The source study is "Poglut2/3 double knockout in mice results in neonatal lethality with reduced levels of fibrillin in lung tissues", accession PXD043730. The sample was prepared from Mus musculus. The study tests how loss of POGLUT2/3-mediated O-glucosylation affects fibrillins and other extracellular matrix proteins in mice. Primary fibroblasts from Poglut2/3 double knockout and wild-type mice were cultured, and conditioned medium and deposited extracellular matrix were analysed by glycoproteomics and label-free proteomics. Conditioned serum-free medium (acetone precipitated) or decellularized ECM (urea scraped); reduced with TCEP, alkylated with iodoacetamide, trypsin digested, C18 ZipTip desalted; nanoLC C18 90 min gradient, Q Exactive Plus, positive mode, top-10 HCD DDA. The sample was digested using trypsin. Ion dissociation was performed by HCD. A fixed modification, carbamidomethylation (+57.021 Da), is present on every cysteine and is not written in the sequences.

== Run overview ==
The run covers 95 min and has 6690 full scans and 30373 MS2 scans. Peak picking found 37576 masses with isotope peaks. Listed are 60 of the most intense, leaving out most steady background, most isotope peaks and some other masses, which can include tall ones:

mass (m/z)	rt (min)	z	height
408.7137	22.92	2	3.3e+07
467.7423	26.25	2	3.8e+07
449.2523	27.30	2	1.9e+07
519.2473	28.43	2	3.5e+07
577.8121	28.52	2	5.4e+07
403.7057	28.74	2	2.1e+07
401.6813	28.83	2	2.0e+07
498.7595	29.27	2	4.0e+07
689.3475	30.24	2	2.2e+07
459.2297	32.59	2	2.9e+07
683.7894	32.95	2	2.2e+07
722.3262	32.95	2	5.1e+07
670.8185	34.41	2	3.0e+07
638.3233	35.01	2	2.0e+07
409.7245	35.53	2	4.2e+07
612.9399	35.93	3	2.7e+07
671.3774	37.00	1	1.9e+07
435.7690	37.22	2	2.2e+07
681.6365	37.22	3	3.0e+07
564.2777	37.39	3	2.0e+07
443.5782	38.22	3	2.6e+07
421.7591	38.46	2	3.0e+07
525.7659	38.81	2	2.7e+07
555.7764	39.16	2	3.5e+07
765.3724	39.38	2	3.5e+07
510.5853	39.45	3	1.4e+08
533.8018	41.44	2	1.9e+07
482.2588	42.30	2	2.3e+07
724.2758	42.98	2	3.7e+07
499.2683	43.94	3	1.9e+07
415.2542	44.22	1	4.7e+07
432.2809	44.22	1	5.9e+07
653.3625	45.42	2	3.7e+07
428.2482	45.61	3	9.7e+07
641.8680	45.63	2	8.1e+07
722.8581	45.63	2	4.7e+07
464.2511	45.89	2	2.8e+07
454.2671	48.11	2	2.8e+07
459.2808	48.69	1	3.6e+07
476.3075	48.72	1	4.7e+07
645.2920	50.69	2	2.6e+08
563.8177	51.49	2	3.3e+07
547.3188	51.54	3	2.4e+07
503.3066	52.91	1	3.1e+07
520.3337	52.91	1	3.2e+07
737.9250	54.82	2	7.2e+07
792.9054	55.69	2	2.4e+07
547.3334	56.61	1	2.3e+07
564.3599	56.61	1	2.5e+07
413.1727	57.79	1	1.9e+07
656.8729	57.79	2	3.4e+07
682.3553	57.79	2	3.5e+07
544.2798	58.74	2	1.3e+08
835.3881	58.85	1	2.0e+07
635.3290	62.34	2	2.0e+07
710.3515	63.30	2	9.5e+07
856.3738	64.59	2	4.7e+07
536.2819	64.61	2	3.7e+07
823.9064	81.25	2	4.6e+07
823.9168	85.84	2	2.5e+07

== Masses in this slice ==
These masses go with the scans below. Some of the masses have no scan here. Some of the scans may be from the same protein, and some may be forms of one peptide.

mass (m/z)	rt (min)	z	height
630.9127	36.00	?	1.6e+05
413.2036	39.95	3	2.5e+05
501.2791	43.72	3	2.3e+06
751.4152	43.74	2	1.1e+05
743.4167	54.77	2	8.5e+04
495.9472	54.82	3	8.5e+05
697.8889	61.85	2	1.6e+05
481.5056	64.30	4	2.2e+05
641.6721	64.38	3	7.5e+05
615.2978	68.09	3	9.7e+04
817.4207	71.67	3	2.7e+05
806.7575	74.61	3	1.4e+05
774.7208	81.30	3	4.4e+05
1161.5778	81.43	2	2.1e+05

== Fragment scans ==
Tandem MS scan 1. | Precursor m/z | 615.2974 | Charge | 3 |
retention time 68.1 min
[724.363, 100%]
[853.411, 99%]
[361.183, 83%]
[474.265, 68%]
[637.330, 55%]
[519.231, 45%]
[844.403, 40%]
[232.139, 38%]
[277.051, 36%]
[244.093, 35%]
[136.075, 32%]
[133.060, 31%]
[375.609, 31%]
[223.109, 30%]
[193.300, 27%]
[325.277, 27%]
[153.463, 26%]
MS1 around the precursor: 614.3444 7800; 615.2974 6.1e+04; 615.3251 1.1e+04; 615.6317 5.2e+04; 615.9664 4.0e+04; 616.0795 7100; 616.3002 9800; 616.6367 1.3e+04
Candidate: DQTEKELFESYIEGR
Reliability: secure
Protein: Prothrombin (F2, P00735, Bos taurus), a common contaminant
Peak identities: imm(Y) at 136.08; y2 at 232.14; b2 at 244.09; y3 at 361.18; y4 at 474.27; y5 at 637.33; y6 at 724.36; b7 at 844.40; y7 at 853.41

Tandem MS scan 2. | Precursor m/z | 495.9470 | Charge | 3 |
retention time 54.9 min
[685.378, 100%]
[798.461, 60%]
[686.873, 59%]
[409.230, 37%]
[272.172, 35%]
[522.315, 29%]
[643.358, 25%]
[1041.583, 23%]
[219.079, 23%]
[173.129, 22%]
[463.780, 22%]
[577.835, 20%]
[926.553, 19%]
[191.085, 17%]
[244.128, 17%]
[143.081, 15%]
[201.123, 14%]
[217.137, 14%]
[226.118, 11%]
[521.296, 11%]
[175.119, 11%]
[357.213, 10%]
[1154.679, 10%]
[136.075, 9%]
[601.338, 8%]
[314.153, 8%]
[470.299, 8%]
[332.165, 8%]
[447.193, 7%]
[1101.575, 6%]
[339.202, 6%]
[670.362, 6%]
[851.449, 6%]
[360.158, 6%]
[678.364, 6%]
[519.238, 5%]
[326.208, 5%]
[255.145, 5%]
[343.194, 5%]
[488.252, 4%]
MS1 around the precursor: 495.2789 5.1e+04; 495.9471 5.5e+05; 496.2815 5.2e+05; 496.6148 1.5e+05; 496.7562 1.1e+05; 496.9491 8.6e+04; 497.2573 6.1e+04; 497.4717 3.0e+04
Candidate: ISMLDKIYIHPR
Reliability: secure
Protein: Prothrombin (F2, P00735, Bos taurus), a common contaminant
Peak identities: imm(Y) at 136.08; a2 at 173.13; y1 at 175.12; SM-CO internal at 191.09; b2 at 201.12; SM internal at 219.08; DK internal at 244.13; y2-NH3 at 255.15; y2 at 272.17; b3-H2O at 314.15; b3 at 332.17; y5++ at 343.19; LDK internal at 357.21; MLD internal at 360.16; y3 at 409.23; SMLD internal at 447.19; y7++ at 463.78; LDKI internal at 470.30; MLDK internal at 488.25; y8++ at 521.30; y4 at 522.32; y9++ at 577.84; y10++ at 643.36; b6-H2O at 670.36; y11-NH3++ at 678.36; y5 at 685.38; y11++ at 686.87; y6 at 798.46; y7 at 926.55; y8 at 1041.58; y9 at 1154.68

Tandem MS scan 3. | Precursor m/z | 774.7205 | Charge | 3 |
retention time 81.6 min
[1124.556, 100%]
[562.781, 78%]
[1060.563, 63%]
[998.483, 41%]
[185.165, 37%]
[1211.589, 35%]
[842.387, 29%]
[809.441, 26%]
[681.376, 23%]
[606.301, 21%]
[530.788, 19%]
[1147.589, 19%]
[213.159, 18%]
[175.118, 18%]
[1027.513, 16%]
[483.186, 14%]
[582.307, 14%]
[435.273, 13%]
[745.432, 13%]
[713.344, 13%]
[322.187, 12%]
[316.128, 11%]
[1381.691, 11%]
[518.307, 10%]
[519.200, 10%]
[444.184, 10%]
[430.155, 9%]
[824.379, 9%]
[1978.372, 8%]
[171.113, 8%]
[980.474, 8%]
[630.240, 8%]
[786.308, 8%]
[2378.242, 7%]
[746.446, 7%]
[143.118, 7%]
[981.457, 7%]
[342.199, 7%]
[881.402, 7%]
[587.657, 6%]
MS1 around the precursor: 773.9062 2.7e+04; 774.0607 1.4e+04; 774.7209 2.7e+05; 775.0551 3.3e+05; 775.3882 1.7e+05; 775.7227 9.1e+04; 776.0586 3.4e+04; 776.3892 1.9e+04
Candidate: IVEGQDAEVGLSPW(diox)QVM(ox)LFR
Reliability: probable
Protein: Prothrombin (F2, P00735, Bos taurus), a common contaminant
Peak identities: GL-CO internal at 143.12; GL internal at 171.11; y1 at 175.12; a2 at 185.17; b2 at 213.16; PW(diox) internal at 316.13; y2 at 322.19; b3 at 342.20; EGQD internal at 430.16; y3 at 435.27; y4-CH4SO at 518.31; y8++ at 562.78; y4 at 582.31; y9++ at 606.30; y5 at 681.38; b7 at 713.34; y6-CH4SO at 745.43; y6 at 809.44; b8-H2O at 824.38; b8 at 842.39; b10-H2O at 980.47; b10-NH3 at 981.46; b10 at 998.48; y7 at 1027.51; y8-CH4SO at 1060.56; y8 at 1124.56; y9-CH4SO at 1147.59; y9 at 1211.59; y11 at 1381.69

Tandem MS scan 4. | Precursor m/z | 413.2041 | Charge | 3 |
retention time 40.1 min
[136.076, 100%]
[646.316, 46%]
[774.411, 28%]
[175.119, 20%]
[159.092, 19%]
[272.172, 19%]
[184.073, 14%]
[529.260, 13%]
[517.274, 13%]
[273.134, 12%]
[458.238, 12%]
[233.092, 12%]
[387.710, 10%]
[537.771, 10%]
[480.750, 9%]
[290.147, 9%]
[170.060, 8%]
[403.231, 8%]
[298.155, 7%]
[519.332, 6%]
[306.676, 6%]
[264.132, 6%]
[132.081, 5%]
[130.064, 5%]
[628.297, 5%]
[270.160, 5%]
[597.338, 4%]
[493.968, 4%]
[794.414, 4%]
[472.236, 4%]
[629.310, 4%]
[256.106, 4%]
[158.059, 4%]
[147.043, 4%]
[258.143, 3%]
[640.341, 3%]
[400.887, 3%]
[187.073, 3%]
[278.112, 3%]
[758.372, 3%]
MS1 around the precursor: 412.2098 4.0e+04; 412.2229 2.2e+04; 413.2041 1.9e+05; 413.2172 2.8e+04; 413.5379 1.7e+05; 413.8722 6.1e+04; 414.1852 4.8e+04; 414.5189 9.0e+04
Candidate: YNWKENLDR
Reliability: secure
Protein: Prothrombin (F2, P00735, Bos taurus), a common contaminant
Peak identities: imm(Y) at 136.08; imm(W) at 159.09; y1 at 175.12; KE internal at 258.14; b2 at 278.11; y2 at 290.15; y6++ at 387.71; y3 at 403.23; y7-NH3++ at 472.24; y7++ at 480.75; y4 at 517.27; y8-NH3++ at 529.26; y8++ at 537.77; y5 at 646.32; y6 at 774.41

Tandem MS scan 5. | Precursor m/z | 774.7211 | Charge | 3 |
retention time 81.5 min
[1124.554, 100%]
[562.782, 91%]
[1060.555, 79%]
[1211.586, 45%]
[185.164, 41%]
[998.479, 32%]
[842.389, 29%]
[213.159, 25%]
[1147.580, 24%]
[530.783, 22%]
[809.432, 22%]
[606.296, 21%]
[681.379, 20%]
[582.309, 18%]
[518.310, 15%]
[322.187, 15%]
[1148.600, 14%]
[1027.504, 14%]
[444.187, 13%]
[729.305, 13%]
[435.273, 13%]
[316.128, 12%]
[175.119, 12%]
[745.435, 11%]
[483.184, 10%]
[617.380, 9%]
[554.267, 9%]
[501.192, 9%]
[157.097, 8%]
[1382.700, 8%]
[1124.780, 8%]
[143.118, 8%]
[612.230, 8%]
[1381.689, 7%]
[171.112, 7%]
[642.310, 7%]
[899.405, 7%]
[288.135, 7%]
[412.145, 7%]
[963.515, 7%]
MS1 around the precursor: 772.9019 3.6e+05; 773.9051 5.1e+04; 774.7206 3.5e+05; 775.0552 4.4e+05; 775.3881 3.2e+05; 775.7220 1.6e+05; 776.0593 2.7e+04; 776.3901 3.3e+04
The same precursor as scan 3 and at about the same time. Recurring here: scan 3's y5, y6, y7, y8, y8++, y9, y9++ and y11.
Candidate: IVEGQDAEVGLSPW(diox)QVM(ox)LFR
Reliability: probable
Protein: Prothrombin (F2, P00735, Bos taurus), a common contaminant
Peak identities: GL-CO internal at 143.12; VG internal at 157.10; GL internal at 171.11; y1 at 175.12; a2 at 185.16; b2 at 213.16; PW(diox)-CO internal at 288.14; PW(diox) internal at 316.13; y2 at 322.19; y3 at 435.27; PW(diox)Q internal at 444.19; y4-CH4SO at 518.31; y8-CH4SO++ at 530.78; y8-NH3++ at 554.27; y8++ at 562.78; y4 at 582.31; y9++ at 606.30; y5-CH4SO at 617.38; b6 at 642.31; y5 at 681.38; y6-CH4SO at 745.44; y6 at 809.43; b8 at 842.39; b10 at 998.48; y7 at 1027.50; y8-CH4SO at 1060.56; y8 at 1124.55; y9 at 1211.59; y11 at 1381.69; y11 M+1 at 1382.70

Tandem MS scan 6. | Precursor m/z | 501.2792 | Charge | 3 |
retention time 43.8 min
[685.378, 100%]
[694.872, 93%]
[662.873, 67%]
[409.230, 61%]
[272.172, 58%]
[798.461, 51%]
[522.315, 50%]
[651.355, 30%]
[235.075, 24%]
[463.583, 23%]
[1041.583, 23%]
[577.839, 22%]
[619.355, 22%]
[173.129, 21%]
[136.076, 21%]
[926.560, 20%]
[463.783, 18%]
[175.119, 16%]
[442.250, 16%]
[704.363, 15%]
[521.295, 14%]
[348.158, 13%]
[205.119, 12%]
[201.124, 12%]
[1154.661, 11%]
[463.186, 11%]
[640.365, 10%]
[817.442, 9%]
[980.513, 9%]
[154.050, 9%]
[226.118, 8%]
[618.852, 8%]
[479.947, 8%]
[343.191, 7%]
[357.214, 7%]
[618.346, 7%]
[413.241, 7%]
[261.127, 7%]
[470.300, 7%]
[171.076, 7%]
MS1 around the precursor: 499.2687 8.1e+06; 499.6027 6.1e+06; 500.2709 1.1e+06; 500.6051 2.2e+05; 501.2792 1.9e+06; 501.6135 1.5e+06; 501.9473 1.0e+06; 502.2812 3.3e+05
Relative to scan 2, the neutral mass is about 16.00 Da heavier. The peaks in common include scan 2's y5++, y6, y7, y7++, y8, y8++, y9 and y9++. Moved by the same mass, divided by the ion's charge: scan 2's b3 to 348.16, y10++ to 651.36, y11++ to 694.87.
Candidate: ISM(ox)LDKIYIHPR
Reliability: secure
Protein: Prothrombin (F2, P00735, Bos taurus), a common contaminant
Peak identities: imm(Y) at 136.08; a2 at 173.13; y1 at 175.12; b2 at 201.12; y3++ at 205.12; SM(ox) internal at 235.08; M(ox)L internal at 261.13; y2 at 272.17; y5++ at 343.19; b3 at 348.16; LDK internal at 357.21; y3 at 409.23; SM(ox)LD internal at 463.19; y11+++ at 463.58; y7++ at 463.78; LDKI internal at 470.30; p-CH4SO+++ at 479.95; y8++ at 521.30; y4 at 522.32; y9++ at 577.84; y10-CH4SO++ at 619.36; b6-CH4SO at 640.37; y10++ at 651.36; y11-CH4SO++ at 662.87; y5 at 685.38; y11++ at 694.87; b6 at 704.36; y6 at 798.46; b7 at 817.44; y7 at 926.56; b8 at 980.51; y8 at 1041.58; y9 at 1154.66

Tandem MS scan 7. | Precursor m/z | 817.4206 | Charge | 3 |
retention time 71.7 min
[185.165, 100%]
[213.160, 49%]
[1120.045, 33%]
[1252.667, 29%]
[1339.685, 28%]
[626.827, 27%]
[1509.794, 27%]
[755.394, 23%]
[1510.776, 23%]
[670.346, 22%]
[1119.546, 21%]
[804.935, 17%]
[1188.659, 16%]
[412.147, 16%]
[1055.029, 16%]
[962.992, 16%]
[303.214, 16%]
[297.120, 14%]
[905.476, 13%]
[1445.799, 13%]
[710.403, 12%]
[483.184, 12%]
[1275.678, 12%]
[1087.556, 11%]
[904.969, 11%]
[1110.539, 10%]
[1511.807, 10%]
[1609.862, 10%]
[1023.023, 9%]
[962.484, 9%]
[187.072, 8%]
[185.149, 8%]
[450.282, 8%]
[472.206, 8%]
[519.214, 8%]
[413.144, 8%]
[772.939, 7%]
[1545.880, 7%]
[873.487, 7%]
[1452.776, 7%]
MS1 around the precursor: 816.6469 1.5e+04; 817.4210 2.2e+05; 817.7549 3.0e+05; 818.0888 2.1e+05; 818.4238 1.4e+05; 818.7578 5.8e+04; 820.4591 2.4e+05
Against scan 5, the neutral mass is about 128.10 Da heavier. Shared peaks include that scan's b2. Moved by the same mass, divided by the ion's charge: that scan's y1 to 303.21 (y2 here), y2 to 450.28 (y3 here), y4 to 710.40 (y5 here), y8 to 1252.67 (y9 here), y8++ to 626.83 (y9++ here).
Candidate: IVEGQDAEVGLSPW(diox)QVM(ox)LFRK
Reliability: probable
Protein: Prothrombin (F2, P00735, Bos taurus), a common contaminant
Peak identities: a2 at 185.17; EG internal at 187.07; b2 at 213.16; y2 at 303.21; y3 at 450.28; y9++ at 626.83; y10++ at 670.35; y5 at 710.40; y12++ at 755.39; y13-CH4SO++ at 772.94; y13++ at 804.94; y15++ at 904.97; y15++ M+1 at 905.48; y16++ at 962.48; y16++ M+1 at 962.99; y18-CH4SO++ at 1023.02; y18++ at 1055.03; y19-CH4SO++ at 1087.56; y19-H2O++ at 1110.54; y19++ at 1119.55; y19++ M+1 at 1120.05; y9-CH4SO at 1188.66; y9 at 1252.67; y10-CH4SO at 1275.68; y10 at 1339.69; y12-CH4SO at 1445.80; y11 at 1452.78; y12 at 1509.79

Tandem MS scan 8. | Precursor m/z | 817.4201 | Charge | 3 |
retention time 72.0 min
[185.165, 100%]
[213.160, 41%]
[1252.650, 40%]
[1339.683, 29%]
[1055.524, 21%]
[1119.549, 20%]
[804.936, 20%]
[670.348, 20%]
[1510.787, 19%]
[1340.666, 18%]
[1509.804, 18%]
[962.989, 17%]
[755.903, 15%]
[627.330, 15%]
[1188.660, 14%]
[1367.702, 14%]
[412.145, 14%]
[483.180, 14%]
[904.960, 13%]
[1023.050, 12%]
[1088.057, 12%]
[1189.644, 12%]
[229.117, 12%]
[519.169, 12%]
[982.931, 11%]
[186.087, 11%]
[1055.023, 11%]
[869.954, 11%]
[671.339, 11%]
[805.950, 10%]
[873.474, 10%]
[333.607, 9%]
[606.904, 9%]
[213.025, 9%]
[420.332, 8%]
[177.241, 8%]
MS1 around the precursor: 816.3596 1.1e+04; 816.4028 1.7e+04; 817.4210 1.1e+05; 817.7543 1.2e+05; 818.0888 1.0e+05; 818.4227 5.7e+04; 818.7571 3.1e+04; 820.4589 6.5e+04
Candidate: IVEGQDAEVGLSPW(diox)QVM(ox)LFRK
Reliability: outside chance
Protein: Prothrombin (F2, P00735, Bos taurus), a common contaminant, if the peptide is right
Peak identities: a2 at 185.17; GQ internal at 186.09; b2 at 213.16; VE internal at 229.12; y10++ at 670.35; y13++ at 804.94; y15++ at 904.96; y18++ at 1055.02; y18++ M+1 at 1055.52; y19++ at 1119.55; y9-CH4SO at 1188.66; y9 at 1252.65; y10 at 1339.68; y12 at 1509.80

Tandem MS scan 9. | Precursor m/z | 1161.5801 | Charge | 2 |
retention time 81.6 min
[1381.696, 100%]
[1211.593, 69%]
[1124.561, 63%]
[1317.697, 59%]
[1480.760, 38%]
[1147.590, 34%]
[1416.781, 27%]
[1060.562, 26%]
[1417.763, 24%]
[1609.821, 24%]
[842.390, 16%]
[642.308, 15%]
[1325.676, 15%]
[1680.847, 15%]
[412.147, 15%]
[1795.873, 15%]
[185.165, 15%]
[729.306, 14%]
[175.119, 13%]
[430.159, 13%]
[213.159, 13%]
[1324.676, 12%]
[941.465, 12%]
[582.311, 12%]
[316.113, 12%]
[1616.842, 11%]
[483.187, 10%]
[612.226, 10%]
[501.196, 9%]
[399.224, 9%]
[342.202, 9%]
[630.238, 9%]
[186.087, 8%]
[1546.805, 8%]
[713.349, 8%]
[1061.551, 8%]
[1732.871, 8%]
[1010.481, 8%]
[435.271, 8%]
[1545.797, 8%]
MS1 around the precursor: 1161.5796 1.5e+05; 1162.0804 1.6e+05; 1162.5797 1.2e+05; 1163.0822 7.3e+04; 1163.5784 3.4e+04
Same neutral mass as scan 5, in a different charge state and at about the same time. Shared peaks include that scan's b6, b8, y1, y3, y4, y8, y9 and y11.
Candidate: IVEGQDAEVGLSPW(diox)QVM(ox)LFR
Reliability: probable
Protein: Prothrombin (F2, P00735, Bos taurus), a common contaminant
Peak identities: y1 at 175.12; a2 at 185.17; GQ internal at 186.09; b2 at 213.16; DAE internal at 316.11; b3 at 342.20; b4 at 399.22; EGQD internal at 430.16; y3 at 435.27; y4 at 582.31; b6 at 642.31; b7 at 713.35; b8 at 842.39; b9 at 941.47; y7-NH3 at 1010.48; y8-CH4SO at 1060.56; y8 at 1124.56; y9-CH4SO at 1147.59; y9 at 1211.59; y11-CH4SO at 1317.70; y10 at 1324.68; y10 M+1 at 1325.68; y11 at 1381.70; y12 at 1480.76; y13 at 1609.82; y14-CH4SO at 1616.84; y14 at 1680.85; y15 at 1795.87

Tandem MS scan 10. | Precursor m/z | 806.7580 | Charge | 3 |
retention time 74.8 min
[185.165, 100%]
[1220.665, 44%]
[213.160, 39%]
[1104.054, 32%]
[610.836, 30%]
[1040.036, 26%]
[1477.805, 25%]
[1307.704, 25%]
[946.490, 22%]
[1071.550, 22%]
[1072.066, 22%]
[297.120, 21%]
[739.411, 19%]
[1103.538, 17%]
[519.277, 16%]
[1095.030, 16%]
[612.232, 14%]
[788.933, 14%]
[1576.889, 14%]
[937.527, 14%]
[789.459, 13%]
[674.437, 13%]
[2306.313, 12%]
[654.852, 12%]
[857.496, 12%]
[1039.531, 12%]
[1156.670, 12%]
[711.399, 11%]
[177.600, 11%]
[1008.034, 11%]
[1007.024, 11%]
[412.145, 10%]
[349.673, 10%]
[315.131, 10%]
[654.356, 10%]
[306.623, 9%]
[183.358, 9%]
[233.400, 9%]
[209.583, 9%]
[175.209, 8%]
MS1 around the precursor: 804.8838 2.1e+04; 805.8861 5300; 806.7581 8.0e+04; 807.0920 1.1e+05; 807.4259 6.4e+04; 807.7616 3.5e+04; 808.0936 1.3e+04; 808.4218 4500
Compared with scan 7, this peptide measures about 31.99 Da lighter. The peaks in common include scan 7's b2. Moved by the same mass, divided by the ion's charge: that scan's y9 to 1220.67, y9++ to 610.84, y10 to 1307.70, y10++ to 654.36, y12 to 1477.81.
Candidate: IVEGQDAEVGLSPWQVM(ox)LFRK
Reliability: probable
Protein: Prothrombin (F2, P00735, Bos taurus), a common contaminant
Peak identities: a2 at 185.17; b2 at 213.16; EGQ-H2O internal at 297.12; EGQ internal at 315.13; y9++ at 610.84; y10++ at 654.36; y10++ M+1 at 654.85; y12++ at 739.41; y13++ at 788.93; y7 at 937.53; y16++ at 946.49; y19-CH4SO++ at 1071.55; y19-NH3++ at 1095.03; y19++ at 1103.54; y9-CH4SO at 1156.67; y9 at 1220.67; y10 at 1307.70; y12 at 1477.81; y13 at 1576.89

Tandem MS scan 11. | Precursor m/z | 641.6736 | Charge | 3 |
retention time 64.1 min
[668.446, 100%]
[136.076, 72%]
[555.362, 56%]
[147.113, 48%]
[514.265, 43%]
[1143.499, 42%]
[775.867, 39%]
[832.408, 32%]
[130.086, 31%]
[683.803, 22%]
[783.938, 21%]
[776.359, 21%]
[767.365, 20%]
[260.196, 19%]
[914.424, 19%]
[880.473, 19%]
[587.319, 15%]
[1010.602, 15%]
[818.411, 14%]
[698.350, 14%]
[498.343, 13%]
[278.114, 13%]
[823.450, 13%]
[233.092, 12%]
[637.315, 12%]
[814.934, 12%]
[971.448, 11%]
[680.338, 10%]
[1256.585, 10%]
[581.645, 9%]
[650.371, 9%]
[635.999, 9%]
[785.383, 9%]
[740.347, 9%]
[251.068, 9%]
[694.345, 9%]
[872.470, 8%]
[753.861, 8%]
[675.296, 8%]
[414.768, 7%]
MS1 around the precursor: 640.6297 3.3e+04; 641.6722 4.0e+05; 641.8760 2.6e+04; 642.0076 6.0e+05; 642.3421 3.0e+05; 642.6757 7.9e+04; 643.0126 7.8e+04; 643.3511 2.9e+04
Relative to scan 4, the neutral mass is about 685.41 Da heavier. Shared peaks include scan 4's b2. Moved by the same mass, divided by the ion's charge: that scan's y7++ to 823.45 (y13++ here), y8++ to 880.47 (y14++ here).
Candidate: YNW(diox)KENLDRDIALLK
Reliability: probable
Protein: Prothrombin (F2, P00735, Bos taurus), a common contaminant
Peak identities: y1-NH3 at 130.09; imm(Y) at 136.08; y1 at 147.11; y2 at 260.20; b2 at 278.11; y7++ at 414.77; y14+++ at 587.32; p-NH3+++ at 636.00; y11++ at 650.37; b10-NH3++ at 675.30; b10++ at 683.80; b11++ at 740.35; b12++ at 775.87; y13-NH3++ at 814.93; y13++ at 823.45; b13++ at 832.41; y14++ at 880.47

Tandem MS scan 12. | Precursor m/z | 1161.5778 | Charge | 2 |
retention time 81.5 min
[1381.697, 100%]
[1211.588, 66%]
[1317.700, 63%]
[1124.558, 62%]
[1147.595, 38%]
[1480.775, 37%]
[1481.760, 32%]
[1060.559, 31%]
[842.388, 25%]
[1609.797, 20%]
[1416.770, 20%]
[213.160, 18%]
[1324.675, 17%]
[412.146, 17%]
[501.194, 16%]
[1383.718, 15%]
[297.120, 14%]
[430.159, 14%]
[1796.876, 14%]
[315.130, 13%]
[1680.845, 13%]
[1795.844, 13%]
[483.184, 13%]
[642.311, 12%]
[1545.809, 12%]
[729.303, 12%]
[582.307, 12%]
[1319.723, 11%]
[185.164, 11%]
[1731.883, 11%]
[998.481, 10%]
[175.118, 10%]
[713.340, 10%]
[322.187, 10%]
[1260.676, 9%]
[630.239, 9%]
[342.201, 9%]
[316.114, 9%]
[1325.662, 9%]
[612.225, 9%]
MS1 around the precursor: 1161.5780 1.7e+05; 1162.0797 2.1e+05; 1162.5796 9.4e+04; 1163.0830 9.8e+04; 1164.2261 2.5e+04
The same neutral mass as scan 5, in a different charge state and at about the same time. The peaks in common include that scan's b8, b10, y1, y2, y4, y8, y9 and y11.
Candidate: IVEGQDAEVGLSPW(diox)QVM(ox)LFR
Reliability: probable
Protein: Prothrombin (F2, P00735, Bos taurus), a common contaminant
Peak identities: y1 at 175.12; a2 at 185.16; b2 at 213.16; EGQ-H2O internal at 297.12; EGQ internal at 315.13; DAE internal at 316.11; y2 at 322.19; b3 at 342.20; EGQD internal at 430.16; y4 at 582.31; b6 at 642.31; b7 at 713.34; b8 at 842.39; b10 at 998.48; y8-CH4SO at 1060.56; y8 at 1124.56; y9-CH4SO at 1147.60; y9 at 1211.59; y10-CH4SO at 1260.68; y11-CH4SO at 1317.70; y10 at 1324.68; y11 at 1381.70; y12-CH4SO at 1416.77; y12 at 1480.78; y13-CH4SO at 1545.81; y13 at 1609.80; y14 at 1680.85

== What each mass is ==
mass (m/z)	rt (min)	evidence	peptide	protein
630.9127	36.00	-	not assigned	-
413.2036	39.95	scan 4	YNWKENLDR	F2 of Bos taurus, a contaminant
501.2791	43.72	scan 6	ISM(ox)LDKIYIHPR	F2 of Bos taurus, a contaminant
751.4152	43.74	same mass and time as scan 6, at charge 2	ISM(ox)LDKIYIHPR	F2 of Bos taurus, a contaminant
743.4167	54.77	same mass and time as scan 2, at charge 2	ISMLDKIYIHPR	F2 of Bos taurus, a contaminant
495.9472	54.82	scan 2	ISMLDKIYIHPR	F2 of Bos taurus, a contaminant
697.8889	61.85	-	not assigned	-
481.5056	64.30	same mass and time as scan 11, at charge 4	YNW(diox)KENLDRDIALLK	F2 of Bos taurus, a contaminant
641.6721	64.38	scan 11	YNW(diox)KENLDRDIALLK	F2 of Bos taurus, a contaminant
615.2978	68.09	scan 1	DQTEKELFESYIEGR	F2 of Bos taurus, a contaminant
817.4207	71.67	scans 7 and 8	IVEGQDAEVGLSPW(diox)QVM(ox)LFRK	F2 of Bos taurus, a contaminant
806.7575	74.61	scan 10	IVEGQDAEVGLSPWQVM(ox)LFRK	F2 of Bos taurus, a contaminant
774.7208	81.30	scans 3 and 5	IVEGQDAEVGLSPW(diox)QVM(ox)LFR	F2 of Bos taurus, a contaminant
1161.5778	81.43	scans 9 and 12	IVEGQDAEVGLSPW(diox)QVM(ox)LFR	F2 of Bos taurus, a contaminant

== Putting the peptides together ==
- Scans 1, 2, 3, 4, 5, 6, 7, 9, 10, 11 and 12: 6 peptides of Prothrombin (F2, P00735, Bos taurus), a common contaminant. These scans cover residues 352-387 and 444-470 of its 625 residues. Scan 8 may belong here too.